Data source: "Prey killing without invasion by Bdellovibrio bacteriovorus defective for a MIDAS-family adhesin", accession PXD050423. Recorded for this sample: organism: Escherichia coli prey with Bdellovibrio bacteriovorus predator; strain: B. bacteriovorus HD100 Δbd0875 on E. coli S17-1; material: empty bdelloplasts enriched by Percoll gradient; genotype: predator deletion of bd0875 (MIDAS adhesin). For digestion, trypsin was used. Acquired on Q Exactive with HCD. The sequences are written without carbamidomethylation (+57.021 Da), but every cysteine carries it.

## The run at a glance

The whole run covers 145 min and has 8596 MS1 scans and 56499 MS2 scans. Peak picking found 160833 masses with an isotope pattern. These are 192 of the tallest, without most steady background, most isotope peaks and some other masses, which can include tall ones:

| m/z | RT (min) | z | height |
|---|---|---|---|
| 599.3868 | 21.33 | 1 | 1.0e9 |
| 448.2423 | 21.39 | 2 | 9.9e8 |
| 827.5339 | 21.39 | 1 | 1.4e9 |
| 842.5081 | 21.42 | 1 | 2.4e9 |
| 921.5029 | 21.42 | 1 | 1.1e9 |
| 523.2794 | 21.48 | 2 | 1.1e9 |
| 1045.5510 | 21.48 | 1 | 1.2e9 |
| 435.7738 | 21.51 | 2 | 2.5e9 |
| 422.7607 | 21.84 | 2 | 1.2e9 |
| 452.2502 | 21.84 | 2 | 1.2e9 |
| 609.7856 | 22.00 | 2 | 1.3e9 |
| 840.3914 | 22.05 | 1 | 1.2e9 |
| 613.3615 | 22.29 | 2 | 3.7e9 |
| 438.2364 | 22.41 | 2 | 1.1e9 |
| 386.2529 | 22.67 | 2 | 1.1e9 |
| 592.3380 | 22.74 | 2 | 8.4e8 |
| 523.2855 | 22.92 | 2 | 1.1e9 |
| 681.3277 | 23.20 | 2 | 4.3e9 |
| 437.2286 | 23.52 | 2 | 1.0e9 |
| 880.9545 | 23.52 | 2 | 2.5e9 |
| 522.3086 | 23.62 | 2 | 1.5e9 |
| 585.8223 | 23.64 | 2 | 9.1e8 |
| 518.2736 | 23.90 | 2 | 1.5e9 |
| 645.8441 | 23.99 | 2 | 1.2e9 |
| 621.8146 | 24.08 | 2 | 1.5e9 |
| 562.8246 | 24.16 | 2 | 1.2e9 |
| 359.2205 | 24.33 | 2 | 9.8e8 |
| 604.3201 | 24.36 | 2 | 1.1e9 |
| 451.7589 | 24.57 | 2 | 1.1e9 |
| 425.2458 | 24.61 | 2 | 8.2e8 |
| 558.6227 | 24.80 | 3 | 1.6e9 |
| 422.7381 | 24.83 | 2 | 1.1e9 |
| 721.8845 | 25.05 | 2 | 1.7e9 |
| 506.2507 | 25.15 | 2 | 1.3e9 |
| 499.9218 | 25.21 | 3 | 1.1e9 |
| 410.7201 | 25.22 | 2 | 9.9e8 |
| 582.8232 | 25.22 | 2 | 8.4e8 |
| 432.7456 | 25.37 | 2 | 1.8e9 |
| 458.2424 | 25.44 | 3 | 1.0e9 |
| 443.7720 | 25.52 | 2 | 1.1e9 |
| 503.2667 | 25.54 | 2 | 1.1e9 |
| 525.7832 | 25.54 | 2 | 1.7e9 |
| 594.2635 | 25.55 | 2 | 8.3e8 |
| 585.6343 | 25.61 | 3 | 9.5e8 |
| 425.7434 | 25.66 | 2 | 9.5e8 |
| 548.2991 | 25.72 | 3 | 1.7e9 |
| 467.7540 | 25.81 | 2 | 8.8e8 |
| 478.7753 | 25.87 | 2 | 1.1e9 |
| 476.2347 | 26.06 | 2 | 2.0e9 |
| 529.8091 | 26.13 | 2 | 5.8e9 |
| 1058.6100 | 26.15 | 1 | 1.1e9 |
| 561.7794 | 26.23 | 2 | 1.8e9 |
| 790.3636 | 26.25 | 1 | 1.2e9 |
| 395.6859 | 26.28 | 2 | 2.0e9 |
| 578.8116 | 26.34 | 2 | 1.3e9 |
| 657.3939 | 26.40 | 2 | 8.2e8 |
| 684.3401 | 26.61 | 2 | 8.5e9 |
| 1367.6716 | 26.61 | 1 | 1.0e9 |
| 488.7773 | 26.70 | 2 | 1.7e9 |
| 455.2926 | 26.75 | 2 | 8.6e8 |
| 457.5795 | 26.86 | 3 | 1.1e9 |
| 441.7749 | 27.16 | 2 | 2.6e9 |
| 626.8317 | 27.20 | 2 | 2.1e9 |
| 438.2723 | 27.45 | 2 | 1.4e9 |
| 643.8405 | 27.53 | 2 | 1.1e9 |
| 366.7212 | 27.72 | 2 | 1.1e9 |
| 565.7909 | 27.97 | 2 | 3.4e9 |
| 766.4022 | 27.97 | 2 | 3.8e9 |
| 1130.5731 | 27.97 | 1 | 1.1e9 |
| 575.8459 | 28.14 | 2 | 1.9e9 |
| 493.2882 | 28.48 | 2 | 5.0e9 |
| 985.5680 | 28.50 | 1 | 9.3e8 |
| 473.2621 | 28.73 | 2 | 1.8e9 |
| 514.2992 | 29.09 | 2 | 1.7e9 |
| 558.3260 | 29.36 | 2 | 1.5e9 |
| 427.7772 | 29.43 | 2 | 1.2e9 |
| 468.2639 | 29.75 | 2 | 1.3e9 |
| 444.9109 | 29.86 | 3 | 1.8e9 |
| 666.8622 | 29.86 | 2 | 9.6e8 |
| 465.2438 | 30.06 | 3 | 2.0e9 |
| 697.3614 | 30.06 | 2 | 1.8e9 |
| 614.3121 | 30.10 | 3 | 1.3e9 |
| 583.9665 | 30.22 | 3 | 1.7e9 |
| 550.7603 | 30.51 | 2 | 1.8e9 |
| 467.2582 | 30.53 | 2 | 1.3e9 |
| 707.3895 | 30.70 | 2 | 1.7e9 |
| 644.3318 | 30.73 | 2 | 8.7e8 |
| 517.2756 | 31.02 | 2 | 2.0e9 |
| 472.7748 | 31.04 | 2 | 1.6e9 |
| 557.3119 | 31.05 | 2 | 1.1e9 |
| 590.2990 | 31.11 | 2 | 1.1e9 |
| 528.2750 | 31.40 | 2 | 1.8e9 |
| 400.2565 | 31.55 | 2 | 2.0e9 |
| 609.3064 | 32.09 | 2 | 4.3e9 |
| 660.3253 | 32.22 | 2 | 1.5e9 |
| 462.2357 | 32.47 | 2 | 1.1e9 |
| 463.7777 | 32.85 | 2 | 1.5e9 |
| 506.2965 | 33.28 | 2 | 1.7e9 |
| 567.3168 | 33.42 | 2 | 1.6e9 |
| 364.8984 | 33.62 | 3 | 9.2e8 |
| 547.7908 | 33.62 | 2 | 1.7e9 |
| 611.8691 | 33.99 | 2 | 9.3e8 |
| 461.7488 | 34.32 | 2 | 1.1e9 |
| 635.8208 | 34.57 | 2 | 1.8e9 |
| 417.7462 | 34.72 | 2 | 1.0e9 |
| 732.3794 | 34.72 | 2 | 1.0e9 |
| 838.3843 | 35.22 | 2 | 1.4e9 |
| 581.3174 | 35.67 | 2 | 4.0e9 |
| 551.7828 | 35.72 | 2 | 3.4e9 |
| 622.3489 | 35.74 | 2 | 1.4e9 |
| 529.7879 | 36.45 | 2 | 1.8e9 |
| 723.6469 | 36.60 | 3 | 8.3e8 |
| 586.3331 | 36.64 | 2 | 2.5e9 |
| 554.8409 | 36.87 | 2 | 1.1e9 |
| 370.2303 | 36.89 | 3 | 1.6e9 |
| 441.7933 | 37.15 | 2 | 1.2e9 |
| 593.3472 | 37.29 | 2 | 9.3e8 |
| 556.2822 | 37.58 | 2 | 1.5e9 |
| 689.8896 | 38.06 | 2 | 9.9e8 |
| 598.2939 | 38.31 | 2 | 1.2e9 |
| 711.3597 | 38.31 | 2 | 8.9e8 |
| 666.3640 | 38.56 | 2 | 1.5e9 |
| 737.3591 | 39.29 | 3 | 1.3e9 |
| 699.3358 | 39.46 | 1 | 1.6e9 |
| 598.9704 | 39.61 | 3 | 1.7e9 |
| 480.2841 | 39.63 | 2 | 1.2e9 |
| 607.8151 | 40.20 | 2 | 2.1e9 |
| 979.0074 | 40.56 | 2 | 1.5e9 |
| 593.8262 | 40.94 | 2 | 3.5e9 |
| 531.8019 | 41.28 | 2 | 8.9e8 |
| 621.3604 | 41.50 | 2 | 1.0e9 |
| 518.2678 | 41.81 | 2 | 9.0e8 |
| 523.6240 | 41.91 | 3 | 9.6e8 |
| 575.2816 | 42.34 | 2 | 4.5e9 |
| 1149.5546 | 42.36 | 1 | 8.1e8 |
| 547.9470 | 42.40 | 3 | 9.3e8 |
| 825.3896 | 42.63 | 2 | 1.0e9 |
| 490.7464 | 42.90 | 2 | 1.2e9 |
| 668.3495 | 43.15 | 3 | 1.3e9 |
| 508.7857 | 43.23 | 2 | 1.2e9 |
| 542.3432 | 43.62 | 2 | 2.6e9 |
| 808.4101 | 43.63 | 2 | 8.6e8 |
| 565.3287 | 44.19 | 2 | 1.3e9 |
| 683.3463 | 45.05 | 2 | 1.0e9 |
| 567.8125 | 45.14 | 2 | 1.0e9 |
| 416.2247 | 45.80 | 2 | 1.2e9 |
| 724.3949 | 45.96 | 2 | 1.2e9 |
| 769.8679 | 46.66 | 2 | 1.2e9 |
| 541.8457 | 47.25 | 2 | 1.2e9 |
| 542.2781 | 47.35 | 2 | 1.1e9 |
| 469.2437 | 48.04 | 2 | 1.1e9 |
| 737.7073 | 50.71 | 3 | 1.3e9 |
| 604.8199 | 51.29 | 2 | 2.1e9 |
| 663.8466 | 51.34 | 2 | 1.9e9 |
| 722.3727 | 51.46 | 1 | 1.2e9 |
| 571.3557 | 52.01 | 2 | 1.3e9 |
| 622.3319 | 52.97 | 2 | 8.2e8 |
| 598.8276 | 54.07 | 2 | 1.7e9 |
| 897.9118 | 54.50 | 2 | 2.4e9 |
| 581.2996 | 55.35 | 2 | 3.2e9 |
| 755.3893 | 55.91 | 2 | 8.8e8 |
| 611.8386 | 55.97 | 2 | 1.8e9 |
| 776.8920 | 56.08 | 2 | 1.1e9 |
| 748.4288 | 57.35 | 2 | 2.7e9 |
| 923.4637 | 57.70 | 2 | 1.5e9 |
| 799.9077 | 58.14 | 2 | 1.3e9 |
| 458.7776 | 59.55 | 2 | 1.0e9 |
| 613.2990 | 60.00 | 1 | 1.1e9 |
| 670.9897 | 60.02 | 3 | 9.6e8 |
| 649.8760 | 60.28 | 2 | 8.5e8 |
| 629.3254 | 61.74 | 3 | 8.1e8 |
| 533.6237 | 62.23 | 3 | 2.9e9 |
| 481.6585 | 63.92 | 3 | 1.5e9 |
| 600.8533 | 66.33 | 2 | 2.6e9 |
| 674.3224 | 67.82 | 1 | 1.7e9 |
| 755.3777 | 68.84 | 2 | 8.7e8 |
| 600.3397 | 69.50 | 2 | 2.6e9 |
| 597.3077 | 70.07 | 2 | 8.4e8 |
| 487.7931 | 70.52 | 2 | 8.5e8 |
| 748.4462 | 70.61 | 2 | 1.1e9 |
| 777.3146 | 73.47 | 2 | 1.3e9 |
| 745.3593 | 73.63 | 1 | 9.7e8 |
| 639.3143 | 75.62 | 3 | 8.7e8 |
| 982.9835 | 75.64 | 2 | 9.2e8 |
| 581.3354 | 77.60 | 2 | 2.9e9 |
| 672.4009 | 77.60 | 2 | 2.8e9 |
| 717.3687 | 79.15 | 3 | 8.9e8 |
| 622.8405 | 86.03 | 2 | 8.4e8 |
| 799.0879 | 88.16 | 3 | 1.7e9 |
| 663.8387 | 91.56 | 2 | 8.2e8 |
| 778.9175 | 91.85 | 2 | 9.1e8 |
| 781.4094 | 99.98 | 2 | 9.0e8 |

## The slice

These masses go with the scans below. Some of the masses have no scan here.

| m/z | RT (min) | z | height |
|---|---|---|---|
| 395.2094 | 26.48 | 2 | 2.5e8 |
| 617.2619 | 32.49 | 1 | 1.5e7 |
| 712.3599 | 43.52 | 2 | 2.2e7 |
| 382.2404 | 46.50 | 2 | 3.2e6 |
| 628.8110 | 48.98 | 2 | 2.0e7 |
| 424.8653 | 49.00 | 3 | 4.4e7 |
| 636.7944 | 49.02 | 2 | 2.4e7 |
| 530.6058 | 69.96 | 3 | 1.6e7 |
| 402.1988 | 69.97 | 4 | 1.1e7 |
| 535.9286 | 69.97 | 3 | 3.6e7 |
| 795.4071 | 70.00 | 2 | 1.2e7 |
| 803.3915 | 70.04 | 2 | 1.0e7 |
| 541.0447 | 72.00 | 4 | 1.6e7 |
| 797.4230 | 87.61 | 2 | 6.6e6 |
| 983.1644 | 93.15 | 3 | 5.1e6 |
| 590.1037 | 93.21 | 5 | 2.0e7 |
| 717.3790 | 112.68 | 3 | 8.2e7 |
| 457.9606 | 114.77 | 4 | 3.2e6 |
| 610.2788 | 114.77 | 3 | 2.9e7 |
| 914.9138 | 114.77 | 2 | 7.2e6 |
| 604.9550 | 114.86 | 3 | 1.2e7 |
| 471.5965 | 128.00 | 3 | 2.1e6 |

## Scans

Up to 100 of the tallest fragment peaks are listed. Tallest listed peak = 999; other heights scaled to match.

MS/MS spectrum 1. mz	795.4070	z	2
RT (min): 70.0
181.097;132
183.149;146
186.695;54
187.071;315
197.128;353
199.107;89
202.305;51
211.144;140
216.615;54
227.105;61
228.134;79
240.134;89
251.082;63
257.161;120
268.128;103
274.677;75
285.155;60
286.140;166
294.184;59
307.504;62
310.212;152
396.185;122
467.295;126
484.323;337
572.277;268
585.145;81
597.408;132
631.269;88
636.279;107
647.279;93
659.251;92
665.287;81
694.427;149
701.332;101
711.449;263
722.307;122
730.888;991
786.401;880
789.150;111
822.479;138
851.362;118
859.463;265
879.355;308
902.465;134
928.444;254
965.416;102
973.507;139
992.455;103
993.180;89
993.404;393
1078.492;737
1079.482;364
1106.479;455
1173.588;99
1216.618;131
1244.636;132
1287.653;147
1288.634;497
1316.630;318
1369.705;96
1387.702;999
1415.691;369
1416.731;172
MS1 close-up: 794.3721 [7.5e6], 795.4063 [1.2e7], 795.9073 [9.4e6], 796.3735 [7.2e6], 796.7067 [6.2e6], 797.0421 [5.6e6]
Peak labels:
y4	484.323
y5 +L	597.408
y6 +N	711.449
y14 2+	730.888
b2 +EG	187.071
b3 +V	286.140
b9	879.355
b10 +N	993.404
b11 +L	1106.479
b13 +PL	1316.630
b14 +V	1415.691
y2-NH3	257.161
y4-NH3	467.295
y6-NH3	694.427
y8-NH3	902.465
y9-NH3	973.507
y11-NH3	1216.618
y12-NH3	1287.653
b3-H2O	268.128
b5-H2O	396.185
a9	851.362
a11	1078.492
a13	1288.634
a14	1387.702
parent-H2O 2+	786.401
int. LP-CO	183.149
int. LP	211.144
int. NL	228.134
int. GVAG	285.155
int. PLV	310.212
Peptide call: EGVAGWAGENLPLVR and a sodium ion in place of a proton (+21.982 Da), position not fixed by the fragments - highly likely, 90%

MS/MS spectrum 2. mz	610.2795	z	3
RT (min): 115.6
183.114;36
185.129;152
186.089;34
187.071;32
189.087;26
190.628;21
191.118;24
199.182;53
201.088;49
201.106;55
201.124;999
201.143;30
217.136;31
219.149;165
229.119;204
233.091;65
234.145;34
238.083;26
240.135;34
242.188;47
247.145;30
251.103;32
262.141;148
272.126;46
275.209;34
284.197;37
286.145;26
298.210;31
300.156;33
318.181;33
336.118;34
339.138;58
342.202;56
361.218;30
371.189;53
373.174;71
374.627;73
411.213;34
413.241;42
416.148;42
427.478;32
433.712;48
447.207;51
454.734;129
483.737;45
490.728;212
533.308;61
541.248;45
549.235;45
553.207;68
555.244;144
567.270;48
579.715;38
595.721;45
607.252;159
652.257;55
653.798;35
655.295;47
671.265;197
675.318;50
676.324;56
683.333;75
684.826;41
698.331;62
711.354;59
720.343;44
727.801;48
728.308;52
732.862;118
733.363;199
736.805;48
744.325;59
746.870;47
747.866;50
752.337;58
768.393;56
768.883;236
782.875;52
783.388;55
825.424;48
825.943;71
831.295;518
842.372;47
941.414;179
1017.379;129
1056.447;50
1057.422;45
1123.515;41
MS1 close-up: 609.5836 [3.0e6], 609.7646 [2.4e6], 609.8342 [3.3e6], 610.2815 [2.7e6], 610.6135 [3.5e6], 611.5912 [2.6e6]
Peak labels:
y2 +DK	262.141
y5 +SEE	607.252
y6 +L	720.343
y10 2+	595.721
y11 2+ +L	652.257
y13 2+ +AI	744.325
b2 +DI	229.119
b3 +I	342.202
b4 +A	413.241
y3-H2O	373.174
a2	201.124
int. ILG	284.197
Peptide call: DIIAILGMDELSEEDK with a calcium ion in place of two protons (+37.947 Da) (unlocalised) - highly likely, 90%

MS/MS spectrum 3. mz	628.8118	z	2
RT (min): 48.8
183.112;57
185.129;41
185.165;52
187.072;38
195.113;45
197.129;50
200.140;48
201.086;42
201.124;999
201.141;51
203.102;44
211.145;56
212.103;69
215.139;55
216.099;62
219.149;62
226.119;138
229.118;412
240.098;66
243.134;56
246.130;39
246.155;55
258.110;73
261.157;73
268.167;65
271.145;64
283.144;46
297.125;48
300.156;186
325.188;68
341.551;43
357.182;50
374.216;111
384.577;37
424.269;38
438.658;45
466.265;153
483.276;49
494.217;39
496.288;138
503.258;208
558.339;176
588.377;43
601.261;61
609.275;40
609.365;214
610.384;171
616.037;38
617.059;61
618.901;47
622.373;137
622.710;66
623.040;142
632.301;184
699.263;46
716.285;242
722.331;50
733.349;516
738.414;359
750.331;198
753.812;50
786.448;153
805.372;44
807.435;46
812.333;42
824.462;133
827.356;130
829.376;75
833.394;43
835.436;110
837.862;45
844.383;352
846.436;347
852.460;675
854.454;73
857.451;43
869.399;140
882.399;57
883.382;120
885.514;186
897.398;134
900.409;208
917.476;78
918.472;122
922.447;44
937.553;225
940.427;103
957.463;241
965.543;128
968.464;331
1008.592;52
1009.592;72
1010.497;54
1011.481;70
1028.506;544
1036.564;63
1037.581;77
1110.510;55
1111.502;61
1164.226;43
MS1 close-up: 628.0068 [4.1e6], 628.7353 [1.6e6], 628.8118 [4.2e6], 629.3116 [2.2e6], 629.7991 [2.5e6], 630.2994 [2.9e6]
Peak labels:
y2 +NK	261.157
y7	844.383
y8 +L	957.463
y9 +A	1028.506
b2 +DI	229.118
b3 +A	300.156
b7	750.331
b8 +F	897.398
b10 +VN	1110.510
y7-NH3	827.356
y9-H2O	1010.497
y9-NH3	1011.481
a2	201.124
a7	722.331
a8	869.399
Peptide call: DIALGEEFVNK with a sodium ion in place of a proton (+21.982 Da); the site is not settled - highly likely, 90%

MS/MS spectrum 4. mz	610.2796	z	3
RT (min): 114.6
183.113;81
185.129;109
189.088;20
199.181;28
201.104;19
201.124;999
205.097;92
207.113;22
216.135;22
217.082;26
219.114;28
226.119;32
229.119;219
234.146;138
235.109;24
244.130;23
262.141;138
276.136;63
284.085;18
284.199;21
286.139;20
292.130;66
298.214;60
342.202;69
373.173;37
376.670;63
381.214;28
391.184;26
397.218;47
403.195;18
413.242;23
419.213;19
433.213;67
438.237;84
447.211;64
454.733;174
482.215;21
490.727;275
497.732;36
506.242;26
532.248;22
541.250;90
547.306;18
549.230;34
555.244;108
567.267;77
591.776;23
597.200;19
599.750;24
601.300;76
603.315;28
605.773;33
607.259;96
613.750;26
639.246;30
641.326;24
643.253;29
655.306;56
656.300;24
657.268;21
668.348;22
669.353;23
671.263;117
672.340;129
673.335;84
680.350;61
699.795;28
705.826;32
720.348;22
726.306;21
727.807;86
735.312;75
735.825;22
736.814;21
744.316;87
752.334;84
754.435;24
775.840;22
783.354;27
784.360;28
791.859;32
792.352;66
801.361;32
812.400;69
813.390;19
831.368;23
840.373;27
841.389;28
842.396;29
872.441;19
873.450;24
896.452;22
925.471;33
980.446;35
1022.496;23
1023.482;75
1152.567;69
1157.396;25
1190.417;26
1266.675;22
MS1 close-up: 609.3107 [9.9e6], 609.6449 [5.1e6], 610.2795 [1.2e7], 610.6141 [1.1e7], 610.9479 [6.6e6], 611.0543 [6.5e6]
The same precursor as scan 2. The peaks in common include scan 2's b2, b3, b4, y2, y5, y6 and y13 2+.
Peak labels:
y2 +DK	262.141
y3 +E	391.184
y5 +SE	607.259
y6 +L	720.348
y10	1190.417
y13 2+ +AIL	744.316
b2 +DI	229.119
b3 +I	342.202
b4 +A	413.242
b9	980.446
y2-H2O	244.130
y3-H2O	373.173
y7-H2O	831.368
y11-H2O 2+	643.253
y12-H2O 2+	699.795
y13-H2O 2+	735.312
y14-H2O 2+	791.859
y14-NH3 2+	792.352
a2	201.124
int. ILG	284.199
int. IIA	298.214
Peptide call: DIIAILGMDELSEEDK with a calcium ion in place of two protons (+37.947 Da) (unlocalised) - highly likely, 90%

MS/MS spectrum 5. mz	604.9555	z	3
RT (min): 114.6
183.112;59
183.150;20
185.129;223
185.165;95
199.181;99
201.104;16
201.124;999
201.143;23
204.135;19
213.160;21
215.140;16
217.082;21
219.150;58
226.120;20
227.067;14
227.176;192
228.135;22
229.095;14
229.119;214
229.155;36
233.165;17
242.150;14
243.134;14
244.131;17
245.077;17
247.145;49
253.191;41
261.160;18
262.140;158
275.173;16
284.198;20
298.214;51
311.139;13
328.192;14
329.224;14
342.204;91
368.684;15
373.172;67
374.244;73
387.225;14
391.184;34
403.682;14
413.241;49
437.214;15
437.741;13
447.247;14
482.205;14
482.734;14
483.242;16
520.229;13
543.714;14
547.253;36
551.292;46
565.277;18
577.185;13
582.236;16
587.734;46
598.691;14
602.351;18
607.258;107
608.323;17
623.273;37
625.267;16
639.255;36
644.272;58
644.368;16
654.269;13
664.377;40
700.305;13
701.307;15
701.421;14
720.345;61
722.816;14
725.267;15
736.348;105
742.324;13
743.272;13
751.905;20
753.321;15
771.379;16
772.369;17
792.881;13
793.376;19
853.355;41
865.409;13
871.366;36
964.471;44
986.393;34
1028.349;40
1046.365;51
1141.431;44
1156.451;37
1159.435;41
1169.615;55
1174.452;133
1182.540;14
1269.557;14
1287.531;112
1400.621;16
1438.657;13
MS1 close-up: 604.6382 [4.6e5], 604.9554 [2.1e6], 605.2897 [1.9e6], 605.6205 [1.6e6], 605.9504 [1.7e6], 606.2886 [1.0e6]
Relative to scan 2, this peptide measures about 15.97 Da lighter. Shared peaks include scan 2's b2, b3, b4, y2, y5 and y6. Shifted by that mass, divided by the ion's charge: that scan's y10 2+ to 587.734, y11 2+ to 644.272, y13 2+ to 736.348.
Peak labels:
y2 +DK	262.140
y3 +E	391.184
y4 +E	520.229
y5 +S	607.258
y6 +L	720.345
y8 +D[+21.9819]E	986.393
y10 +GM	1174.452
y10 2+	587.734
y11 +L	1287.531
y11 2+	644.272
y12 +I	1400.621
y13 2+ +A	736.348
y14 2+ +I	792.881
b2 +DI	229.119
b3 +I	342.204
b4 +A	413.241
b9	964.471
y2-H2O	244.131
y3-H2O	373.172
y10-H2O	1156.451
a2	201.124
int. IA	185.129
int. II-CO	199.181
int. EL-CO	215.140
int. SE	217.082
int. ED-H2O	227.067
int. II	227.176
int. EL	243.134
int. ED	245.077
int. ILG	284.198
int. IIA	298.214
y14 2+ M+1	793.376
Peptide call: DIIAILGMDELSEEDK with a sodium ion in place of a proton (+21.982 Da) (unlocalised) - highly likely, 90%

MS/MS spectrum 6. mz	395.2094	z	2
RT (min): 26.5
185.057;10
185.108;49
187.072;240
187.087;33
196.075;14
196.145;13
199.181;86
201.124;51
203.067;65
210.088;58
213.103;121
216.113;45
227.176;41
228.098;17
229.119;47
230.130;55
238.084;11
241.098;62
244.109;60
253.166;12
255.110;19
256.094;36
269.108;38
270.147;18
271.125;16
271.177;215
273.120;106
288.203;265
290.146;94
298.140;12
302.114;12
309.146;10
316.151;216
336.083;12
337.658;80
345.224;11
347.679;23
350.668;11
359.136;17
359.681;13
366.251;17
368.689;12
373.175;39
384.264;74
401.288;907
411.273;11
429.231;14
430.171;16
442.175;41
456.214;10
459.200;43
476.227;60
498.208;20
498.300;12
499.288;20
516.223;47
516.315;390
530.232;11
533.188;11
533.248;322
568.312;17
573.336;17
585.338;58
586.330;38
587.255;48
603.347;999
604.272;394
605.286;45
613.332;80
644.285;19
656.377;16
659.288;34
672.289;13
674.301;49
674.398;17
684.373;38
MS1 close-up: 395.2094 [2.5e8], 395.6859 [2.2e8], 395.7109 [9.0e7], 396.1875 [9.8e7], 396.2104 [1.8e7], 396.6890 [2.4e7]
Peak labels:
y2 +LR	288.203
y3 +L	401.288
y4 +D	516.315
y5 +S	603.347
b2 +DA	187.072
y2-NH3	271.177
y3-NH3	384.264
y4-H2O	498.300
y4-NH3	499.288
y5-H2O	585.338
y6-H2O	656.377
b3-H2O	256.094
int. SD-H2O	185.057
int. LL-CO	199.181
int. DL-CO	201.124
int. SD	203.067
int. LL	227.176
int. DL	229.119
int. SDL-H2O	298.140
int. SDL	316.151
Peptide call: DASDLLR - more likely than not, 65%

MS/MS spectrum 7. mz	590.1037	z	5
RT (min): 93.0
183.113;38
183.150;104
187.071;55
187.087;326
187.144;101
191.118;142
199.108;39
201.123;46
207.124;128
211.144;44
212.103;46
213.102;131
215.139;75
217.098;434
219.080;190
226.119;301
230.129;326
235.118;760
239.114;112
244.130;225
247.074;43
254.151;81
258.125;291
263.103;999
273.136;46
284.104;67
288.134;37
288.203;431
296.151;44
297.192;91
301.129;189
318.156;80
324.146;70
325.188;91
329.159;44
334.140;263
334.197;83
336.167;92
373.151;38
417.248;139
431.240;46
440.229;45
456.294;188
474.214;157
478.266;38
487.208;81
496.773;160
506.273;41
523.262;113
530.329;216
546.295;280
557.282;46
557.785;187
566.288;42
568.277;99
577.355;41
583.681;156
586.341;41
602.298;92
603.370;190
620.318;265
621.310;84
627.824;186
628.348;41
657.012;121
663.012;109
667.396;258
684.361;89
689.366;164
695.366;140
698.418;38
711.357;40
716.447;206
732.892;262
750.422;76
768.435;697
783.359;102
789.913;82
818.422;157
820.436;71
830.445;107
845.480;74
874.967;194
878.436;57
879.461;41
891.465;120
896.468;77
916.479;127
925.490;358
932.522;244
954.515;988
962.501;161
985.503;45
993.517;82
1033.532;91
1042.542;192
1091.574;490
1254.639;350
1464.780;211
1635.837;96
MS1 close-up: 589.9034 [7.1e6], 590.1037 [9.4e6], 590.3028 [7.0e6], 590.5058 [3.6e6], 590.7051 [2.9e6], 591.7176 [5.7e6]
Peak labels:
y2 +LR	288.203
y3 +E	417.248
y4 +L	530.329
y5 +H	667.396
y5 2+	334.197
y6 +T	768.435
y7 +W	954.515
y8 +H	1091.574
y8 2+	546.295
y9 +Y	1254.639
y9 2+	627.824
y10 2+ +L	684.361
y11 +P	1464.780
y11 2+	732.892
y12 2+ +N	789.913
y13 +G	1635.837
y13 2+	818.422
y14 2+ +I	874.967
y15 2+ +T	925.490
y16 3+ +H	663.012
y17 2+ +P	1042.542
y17 3+	695.366
b2 +FD	263.103
b3 +A	334.140
y6-H2O	750.422
y15-H2O 2+	916.479
y16-NH3 2+	985.503
y17-H2O 2+	1033.532
int. TV-H2O	183.113
int. PL-CO	183.150
int. DA	187.071
int. TI-CO	187.144
int. TV	201.123
int. PH-CO	207.124
int. PL	211.144
int. NP	212.103
int. TI	215.139
int. AAT-H2O	226.119
int. AW-CO	230.129
int. PH	235.118
int. HT	239.114
int. AAT	244.130
int. AW	258.125
int. YH-CO	273.136
int. WT	288.134
int. HW-CO	296.151
int. YH	301.129
int. PHT-H2O	318.156
int. HW	324.146
int. NPL	325.188
int. AWA	329.159
int. PHT	336.167
int. DAW	373.151
int. YHW	487.208
int. PHTIG	506.273
int. PHTIGN	620.318
Peptide call: FDAWAATVPHTIGNPLYHWTHLELR via the M+1 peak - almost certain, 99%

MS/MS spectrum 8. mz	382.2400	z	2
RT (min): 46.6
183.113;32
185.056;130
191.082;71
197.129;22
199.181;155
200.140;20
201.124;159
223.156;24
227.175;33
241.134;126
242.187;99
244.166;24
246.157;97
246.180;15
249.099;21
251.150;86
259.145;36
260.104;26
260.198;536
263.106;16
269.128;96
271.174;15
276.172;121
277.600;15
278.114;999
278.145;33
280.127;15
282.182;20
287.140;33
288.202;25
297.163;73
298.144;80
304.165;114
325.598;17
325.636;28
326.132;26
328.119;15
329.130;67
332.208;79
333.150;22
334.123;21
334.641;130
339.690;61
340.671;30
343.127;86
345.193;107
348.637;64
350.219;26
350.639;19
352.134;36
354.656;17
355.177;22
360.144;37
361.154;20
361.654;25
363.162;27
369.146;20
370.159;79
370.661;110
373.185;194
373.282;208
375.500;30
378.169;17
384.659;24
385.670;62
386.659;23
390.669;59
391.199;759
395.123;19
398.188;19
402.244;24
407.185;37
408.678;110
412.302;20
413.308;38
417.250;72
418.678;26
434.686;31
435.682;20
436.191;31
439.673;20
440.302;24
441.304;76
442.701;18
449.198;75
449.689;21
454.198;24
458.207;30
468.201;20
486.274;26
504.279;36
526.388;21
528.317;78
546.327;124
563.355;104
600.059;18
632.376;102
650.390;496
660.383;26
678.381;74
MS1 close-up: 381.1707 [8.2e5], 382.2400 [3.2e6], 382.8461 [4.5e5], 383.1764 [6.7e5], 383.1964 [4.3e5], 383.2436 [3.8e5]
Peak labels:
y2 +LK	260.198
y3 +L	373.282
b3 +GYG	278.114
b4 +L	391.199
b5 +L	504.279
y2-H2O	242.187
b3-H2O	260.104
b4-H2O	373.185
b5-H2O	486.274
Peptide call: GYGLLLK - less likely, 35%

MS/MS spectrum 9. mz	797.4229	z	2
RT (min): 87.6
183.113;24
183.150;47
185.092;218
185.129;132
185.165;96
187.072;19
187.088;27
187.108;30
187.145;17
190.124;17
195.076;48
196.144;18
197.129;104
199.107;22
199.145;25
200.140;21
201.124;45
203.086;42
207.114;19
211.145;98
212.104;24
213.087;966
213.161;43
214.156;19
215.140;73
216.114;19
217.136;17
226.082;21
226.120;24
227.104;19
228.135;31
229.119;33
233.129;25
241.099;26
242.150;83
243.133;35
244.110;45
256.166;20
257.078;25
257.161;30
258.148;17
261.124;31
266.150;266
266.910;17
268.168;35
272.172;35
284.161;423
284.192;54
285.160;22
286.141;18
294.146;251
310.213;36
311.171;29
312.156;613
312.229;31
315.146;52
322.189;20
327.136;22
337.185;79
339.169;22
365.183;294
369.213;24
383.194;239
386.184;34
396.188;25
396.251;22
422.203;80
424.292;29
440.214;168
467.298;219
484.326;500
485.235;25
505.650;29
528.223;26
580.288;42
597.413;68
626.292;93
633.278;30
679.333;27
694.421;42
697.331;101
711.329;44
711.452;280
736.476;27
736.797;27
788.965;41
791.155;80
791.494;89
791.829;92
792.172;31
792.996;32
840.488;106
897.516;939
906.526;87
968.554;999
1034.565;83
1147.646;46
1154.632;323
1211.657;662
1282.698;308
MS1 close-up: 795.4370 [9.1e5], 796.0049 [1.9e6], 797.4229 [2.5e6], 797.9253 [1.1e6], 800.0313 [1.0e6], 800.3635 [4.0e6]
Compared with scan 1, the neutral mass is about 4.03 Da heavier. Recurring here: scan 1's y4, y5 and y6.
Peak labels:
y4	484.326
y5 +L	597.413
y6 +N	711.452
y7 +E	840.488
y8 +G	897.516
y9 +A	968.554
y10 +W	1154.632
y11 +G	1211.657
y12 +A	1282.698
b2 +[+26.0157]-EG	213.087
b3 +V	312.156
b4 +A	383.194
b5 +G	440.214
b6 +W	626.292
b7 +A	697.331
y2-NH3	257.161
y4-NH3	467.298
y6-NH3	694.421
b2-H2O	195.076
b3-H2O	294.146
b4-H2O	365.183
b5-H2O	422.203
a2	185.092
a3	284.161
int. LP-CO	183.150
int. LV-CO	185.165
int. GE	187.072
int. NL-CO	200.140
int. LP	211.145
int. LV	213.161
int. GW-CO	216.114
int. NL	228.135
int. GW	244.110
int. PLV	310.213
int. AGW	315.146
int. AGWA	386.184
Peptide call: [+26.0157]-EGVAGWAGENLPLVR - highly likely, 85%

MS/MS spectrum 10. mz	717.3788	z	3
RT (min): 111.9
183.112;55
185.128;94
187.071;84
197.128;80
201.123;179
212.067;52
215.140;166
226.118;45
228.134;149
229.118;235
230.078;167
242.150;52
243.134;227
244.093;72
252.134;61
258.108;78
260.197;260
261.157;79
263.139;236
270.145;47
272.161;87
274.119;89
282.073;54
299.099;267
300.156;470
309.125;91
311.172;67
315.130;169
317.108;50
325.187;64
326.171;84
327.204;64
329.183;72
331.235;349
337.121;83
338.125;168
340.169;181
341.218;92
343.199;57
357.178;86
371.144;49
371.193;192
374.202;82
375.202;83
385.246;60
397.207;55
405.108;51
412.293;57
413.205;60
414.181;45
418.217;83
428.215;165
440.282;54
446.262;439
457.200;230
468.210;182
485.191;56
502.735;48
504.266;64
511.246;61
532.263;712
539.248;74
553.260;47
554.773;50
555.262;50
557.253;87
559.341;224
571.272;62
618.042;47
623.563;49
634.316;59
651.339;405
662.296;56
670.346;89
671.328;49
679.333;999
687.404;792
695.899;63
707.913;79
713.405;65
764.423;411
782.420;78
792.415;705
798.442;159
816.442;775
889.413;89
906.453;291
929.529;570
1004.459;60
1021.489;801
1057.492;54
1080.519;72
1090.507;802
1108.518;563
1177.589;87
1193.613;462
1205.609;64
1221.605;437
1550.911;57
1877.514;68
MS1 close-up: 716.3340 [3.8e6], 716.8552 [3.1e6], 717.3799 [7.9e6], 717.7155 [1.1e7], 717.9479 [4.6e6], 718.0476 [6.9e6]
Peak labels:
y2 +LK	260.197
y3 +A	331.235
y4 +D	446.262
y5 +I	559.341
y7 +GA	687.404
y8 +E	816.442
y9 +L	929.529
b3 +RFN	418.217
b4 +N	532.263
b5 +F	679.333
b5 2+	340.169
b6 +I	792.415
b7 +N	906.453
b8 +D	1021.489
b8 2+	511.246
b9 +S	1108.518
b10 +L	1221.605
y8-H2O	798.442
b5-NH3	662.296
b8-NH3	1004.459
b8-NH3 2+	502.735
b9-H2O	1090.507
a4	504.266
a5	651.339
a6	764.423
a9	1080.519
a10	1193.613
int. SL-H2O	183.112
int. AI	185.128
int. EG	187.071
int. SL	201.123
int. LE-CO	215.140
int. IN	228.134
int. ID	229.118
int. ND	230.078
int. GAI	242.150
int. LE	243.134
int. EGA	258.108
int. NDS-H2O	299.099
int. LEG	300.156
int. NDS	317.108
int. GAID	357.178
int. LEGA	371.193
int. NFI	375.202
Peptide call: RFNNFINDSLLEGAIDALK - almost certain, 99%

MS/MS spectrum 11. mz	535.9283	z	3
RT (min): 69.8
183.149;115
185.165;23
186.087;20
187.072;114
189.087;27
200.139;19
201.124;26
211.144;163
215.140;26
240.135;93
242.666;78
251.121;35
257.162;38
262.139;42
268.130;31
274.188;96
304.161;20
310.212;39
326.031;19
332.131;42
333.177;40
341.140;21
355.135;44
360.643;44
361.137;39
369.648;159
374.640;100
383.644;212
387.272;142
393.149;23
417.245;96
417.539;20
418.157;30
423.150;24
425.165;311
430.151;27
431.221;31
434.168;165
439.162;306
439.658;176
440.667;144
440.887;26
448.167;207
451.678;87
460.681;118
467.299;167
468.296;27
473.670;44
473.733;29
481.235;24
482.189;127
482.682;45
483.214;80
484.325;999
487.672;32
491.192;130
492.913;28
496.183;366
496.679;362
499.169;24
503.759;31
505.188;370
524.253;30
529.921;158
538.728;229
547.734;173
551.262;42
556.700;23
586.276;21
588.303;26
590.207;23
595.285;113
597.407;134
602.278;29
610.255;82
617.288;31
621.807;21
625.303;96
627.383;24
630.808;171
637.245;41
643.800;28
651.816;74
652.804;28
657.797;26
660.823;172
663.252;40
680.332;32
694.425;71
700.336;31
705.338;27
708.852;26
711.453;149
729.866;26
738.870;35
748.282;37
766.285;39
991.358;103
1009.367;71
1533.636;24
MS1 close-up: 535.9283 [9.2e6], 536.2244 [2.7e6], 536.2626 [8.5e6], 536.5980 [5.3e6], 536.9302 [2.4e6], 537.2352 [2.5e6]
Against scan 9, this peptide measures about 11.93 Da heavier. Recurring here: that scan's y4, y5 and y6.
Peak labels:
y2 +VR	274.188
y3 +L	387.272
y4 +P	484.325
y4 2+	242.666
y5 +L	597.407
y6 +N	711.453
y9 2+ +AGE[+37.9469]	503.759
y11 2+ +GW	625.303
y12 2+ +A	660.823
y12 3+	440.887
y14 2+ +GV	738.870
y14 3+	492.913
b2 +EG	187.072
b10	1009.367
y2-NH3	257.162
y4-NH3	467.299
y6-NH3	694.425
y12-H2O 2+	651.816
y14-H2O 2+	729.866
b3-H2O	268.130
b10-H2O	991.358
parent-H2O 3+	529.921
int. PLV	310.212
Peptide call: EGVAGWAGENLPLVR with a calcium ion in place of two protons (+37.947 Da) (unlocalised) - highly likely, 90%

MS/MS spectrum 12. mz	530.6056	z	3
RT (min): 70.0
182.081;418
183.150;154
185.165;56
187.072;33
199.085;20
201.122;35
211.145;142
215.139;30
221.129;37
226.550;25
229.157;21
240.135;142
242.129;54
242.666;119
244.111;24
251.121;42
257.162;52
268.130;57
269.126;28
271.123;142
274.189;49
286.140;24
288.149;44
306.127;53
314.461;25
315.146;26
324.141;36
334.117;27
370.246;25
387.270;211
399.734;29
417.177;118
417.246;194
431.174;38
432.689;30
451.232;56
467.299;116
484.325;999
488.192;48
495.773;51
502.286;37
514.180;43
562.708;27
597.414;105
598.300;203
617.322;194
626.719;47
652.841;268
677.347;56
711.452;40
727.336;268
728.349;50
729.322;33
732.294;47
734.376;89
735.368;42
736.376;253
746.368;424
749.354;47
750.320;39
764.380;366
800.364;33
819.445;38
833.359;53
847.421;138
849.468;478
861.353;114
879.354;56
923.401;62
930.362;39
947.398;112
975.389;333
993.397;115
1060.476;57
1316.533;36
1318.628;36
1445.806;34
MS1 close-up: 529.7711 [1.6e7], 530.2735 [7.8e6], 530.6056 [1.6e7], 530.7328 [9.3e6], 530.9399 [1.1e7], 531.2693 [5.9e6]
The same neutral mass as scan 1, in a different charge state and at about the same time. The peaks in common include that scan's b2, b3, b9, b10, y4, y5 and y6.
Peak labels:
y2 +VR	274.189
y3 +L	387.270
y4 +P	484.325
y4 2+	242.666
y5 +L	597.414
y6 +N	711.452
y9 2+ +AGE[+21.9819]	495.773
y11 2+ +GW	617.322
y12 2+ +A	652.841
b2 +EG	187.072
b3 +V	286.140
b9	879.354
b10 +N	993.397
y2-NH3	257.162
y3-NH3	370.246
y4-NH3	467.299
b3-H2O	268.130
b9-H2O	861.353
b10-H2O	975.389
int. AGW	315.146
Peptide call: EGVAGWAGENLPLVR and a sodium ion in place of a proton (+21.982 Da), position not fixed by the fragments - highly likely, 90%

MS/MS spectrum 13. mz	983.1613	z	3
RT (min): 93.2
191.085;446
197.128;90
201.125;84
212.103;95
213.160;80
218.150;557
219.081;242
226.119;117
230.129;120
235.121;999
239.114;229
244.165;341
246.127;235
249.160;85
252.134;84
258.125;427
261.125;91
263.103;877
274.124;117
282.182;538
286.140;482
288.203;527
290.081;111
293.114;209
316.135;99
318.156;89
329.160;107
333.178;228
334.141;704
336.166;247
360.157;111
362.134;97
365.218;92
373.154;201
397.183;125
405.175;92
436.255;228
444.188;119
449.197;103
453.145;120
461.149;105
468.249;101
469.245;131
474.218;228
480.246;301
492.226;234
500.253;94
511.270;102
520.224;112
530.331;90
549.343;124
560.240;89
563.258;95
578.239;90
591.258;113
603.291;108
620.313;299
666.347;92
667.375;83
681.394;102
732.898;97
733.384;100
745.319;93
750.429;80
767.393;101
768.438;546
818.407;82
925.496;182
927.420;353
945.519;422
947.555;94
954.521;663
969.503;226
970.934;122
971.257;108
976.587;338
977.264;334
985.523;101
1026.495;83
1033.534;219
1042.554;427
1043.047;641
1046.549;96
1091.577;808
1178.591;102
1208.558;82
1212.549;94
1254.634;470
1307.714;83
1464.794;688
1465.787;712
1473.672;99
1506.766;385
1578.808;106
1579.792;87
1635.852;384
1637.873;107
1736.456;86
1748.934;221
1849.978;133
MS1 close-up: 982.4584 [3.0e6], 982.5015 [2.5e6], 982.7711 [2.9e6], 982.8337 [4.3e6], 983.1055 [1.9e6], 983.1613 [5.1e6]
Peak labels:
y2 +LR	288.203
y4 +LE	530.331
y5 +H	667.375
y6 +T	768.438
y7 +W	954.521
y8 +H	1091.577
y9 +Y	1254.634
y11 +PL	1464.794
y11 2+	732.898
y12 +N	1578.808
y13 +G	1635.852
y13 2+	818.407
y14 +I	1748.934
y15 +T	1849.978
y15 2+	925.496
y17 2+ +PH	1042.554
b2 +FD	263.103
b3 +A	334.141
b4 +W	520.224
b5 +A	591.258
y6-H2O	750.429
y7-NH3 2+	469.245
y16-NH3 2+	985.523
y17-H2O 2+	1033.534
b3-H2O	316.135
b7-H2O	745.319
a4	492.226
int. PHT-H2O	318.156
int. AWA	329.160
int. PHT	336.166
int. DAW	373.154
int. DAWA	444.188
int. PLYH	511.270
int. PHTIGN	620.313
y17 2+ M+1	1043.047
y11 M+1	1465.787
Peptide call: FDAWAATVPHTIGNPLYHWTHLELR via the M+2 peak - highly likely, 90%

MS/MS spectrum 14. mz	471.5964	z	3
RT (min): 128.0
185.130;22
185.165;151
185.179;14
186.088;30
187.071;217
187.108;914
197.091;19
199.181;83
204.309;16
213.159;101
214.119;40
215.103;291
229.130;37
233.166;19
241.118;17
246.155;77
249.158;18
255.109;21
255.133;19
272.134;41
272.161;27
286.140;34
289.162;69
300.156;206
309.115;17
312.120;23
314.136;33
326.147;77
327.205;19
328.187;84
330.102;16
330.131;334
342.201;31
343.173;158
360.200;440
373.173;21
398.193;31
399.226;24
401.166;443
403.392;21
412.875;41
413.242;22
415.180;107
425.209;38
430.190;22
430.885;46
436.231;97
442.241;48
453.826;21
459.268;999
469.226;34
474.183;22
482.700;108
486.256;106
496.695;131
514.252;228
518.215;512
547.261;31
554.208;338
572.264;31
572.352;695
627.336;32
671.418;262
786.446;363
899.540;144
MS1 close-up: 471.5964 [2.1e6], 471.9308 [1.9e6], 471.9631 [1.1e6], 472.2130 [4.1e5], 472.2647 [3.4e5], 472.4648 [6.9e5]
Peak labels:
y2 +AR	246.155
y3 +N	360.200
y4 +V	459.268
y5 +L	572.352
y6 +V	671.418
y7 +D	786.446
b2 +DV	215.103
b3 +D	330.131
b4 +A	401.166
b5 +L	514.252
b6 +I	627.336
y2-NH3	229.130
y3-NH3	343.173
y4-NH3	442.241
b2-H2O	197.091
b3-H2O	312.120
a2	187.108
a4	373.173
a5	486.256
int. AL	185.130
int. VL-CO	185.165
int. NA	186.088
int. DA	187.071
int. VL	213.159
int. VN	214.119
int. VDA	286.140
int. DAL	300.156
int. LVN	327.205
int. IDV	328.187
int. LID	342.201
int. VDAL	399.226
int. DALI	413.242
Peptide call: DVDALIDVLVNAR - almost certain, 99%

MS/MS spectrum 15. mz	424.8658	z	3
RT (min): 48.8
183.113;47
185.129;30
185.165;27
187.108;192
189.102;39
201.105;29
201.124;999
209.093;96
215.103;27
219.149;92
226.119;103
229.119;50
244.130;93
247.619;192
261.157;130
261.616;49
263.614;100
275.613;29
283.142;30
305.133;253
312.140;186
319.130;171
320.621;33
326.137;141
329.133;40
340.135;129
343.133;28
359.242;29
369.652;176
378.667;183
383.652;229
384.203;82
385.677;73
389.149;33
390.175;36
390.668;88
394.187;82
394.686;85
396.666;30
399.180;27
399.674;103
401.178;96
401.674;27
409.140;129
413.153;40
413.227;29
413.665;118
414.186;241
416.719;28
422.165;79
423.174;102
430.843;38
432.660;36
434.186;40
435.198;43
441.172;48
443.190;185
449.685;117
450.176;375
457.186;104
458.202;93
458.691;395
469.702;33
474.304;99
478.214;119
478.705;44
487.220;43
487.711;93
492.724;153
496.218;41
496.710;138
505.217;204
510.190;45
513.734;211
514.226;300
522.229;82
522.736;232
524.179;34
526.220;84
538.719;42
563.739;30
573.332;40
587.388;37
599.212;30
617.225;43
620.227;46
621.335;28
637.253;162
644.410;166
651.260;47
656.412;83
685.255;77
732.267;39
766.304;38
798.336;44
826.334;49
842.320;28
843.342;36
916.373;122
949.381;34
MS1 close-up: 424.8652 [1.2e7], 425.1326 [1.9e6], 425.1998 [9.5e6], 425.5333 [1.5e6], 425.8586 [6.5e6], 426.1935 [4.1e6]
Peak labels:
y2 +NK	261.157
y8 2+	487.220
y9 2+ +A	522.736
b2 +DI	229.119
b6	637.253
y2-NH3	244.130
y7-NH3 2+	422.165
y8-H2O 2+	478.214
y8-NH3 2+	478.705
y9-H2O 2+	513.734
y9-NH3 2+	514.226
a2	201.124
int. ALGE[+37.9469]	409.140
Peptide call: DIALGEEFVNK plus a calcium ion in place of two protons (+37.947 Da), site not determined - highly likely, 90%

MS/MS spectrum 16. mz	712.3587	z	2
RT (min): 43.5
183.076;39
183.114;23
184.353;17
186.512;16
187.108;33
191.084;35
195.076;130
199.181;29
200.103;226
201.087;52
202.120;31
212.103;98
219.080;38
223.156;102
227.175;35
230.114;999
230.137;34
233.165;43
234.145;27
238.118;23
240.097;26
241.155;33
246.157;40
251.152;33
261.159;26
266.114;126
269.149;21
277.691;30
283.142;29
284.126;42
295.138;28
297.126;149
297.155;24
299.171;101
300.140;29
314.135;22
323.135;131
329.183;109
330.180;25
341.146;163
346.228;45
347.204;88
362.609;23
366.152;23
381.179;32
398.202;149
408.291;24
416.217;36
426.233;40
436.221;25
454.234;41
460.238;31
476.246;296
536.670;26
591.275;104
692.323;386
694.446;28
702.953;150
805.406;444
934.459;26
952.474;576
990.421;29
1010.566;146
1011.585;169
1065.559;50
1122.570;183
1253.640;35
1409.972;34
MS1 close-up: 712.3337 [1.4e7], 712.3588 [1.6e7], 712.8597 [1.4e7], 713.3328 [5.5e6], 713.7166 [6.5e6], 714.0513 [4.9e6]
Peak labels:
y2 +AR	246.157
y3 +T	347.204
y4 +E	476.246
y5 +D	591.275
y6 +T	692.323
y7 +L	805.406
y8 +F	952.474
y9 +L	1065.559
y10 +G	1122.570
b2 +EA	201.087
y3-NH3	330.180
y8-H2O	934.459
b2-H2O	183.076
b3-H2O	284.126
b4-H2O	341.146
b5-H2O	454.234
int. ATG-H2O	212.103
int. ATG	230.114
Peptide call: EATGLFLTDETAR - almost certain, 99%

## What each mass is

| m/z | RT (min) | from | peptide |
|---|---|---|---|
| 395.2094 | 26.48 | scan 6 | DASDLLR (uncertain) |
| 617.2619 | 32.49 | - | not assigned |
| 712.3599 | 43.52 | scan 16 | EATGLFLTDETAR |
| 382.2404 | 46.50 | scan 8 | GYGLLLK (only a guess) |
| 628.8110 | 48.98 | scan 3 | DIALGEEFVNK with a sodium ion in place of a proton (+21.982 Da) (unlocalised) |
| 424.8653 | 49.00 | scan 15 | DIALGEEFVNK and a calcium ion in place of two protons (+37.947 Da), position not fixed by the fragments |
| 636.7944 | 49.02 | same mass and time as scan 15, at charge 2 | DIALGEEFVNK with a calcium ion in place of two protons (+37.947 Da); the site is not settled |
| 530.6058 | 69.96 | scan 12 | EGVAGWAGENLPLVR and a sodium ion in place of a proton (+21.982 Da), position not fixed by the fragments |
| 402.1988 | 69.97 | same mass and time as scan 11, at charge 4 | EGVAGWAGENLPLVR + a calcium ion in place of two protons (+37.947 Da) (site open) |
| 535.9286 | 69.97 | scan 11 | EGVAGWAGENLPLVR with a calcium ion in place of two protons (+37.947 Da); the site is not settled |
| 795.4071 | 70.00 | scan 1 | EGVAGWAGENLPLVR + a sodium ion in place of a proton (+21.982 Da) (site open) |
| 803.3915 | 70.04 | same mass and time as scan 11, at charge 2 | EGVAGWAGENLPLVR with a calcium ion in place of two protons (+37.947 Da) (unlocalised) |
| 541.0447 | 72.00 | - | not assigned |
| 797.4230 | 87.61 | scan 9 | [+26.0157]-EGVAGWAGENLPLVR |
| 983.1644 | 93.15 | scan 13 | FDAWAATVPHTIGNPLYHWTHLELR via the M+2 peak |
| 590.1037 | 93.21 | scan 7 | FDAWAATVPHTIGNPLYHWTHLELR via the M+1 peak |
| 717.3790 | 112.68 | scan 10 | RFNNFINDSLLEGAIDALK |
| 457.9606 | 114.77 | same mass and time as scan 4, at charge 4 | DIIAILGMDELSEEDK with a calcium ion in place of two protons (+37.947 Da) (unlocalised) |
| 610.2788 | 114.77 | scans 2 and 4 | DIIAILGMDELSEEDK and a calcium ion in place of two protons (+37.947 Da), position not fixed by the fragments |
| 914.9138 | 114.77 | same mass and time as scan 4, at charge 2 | DIIAILGMDELSEEDK, carrying a calcium ion in place of two protons (+37.947 Da) at an undetermined site |
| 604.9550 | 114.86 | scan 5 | DIIAILGMDELSEEDK with a sodium ion in place of a proton (+21.982 Da) (unlocalised) |
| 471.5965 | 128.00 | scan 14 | DVDALIDVLVNAR |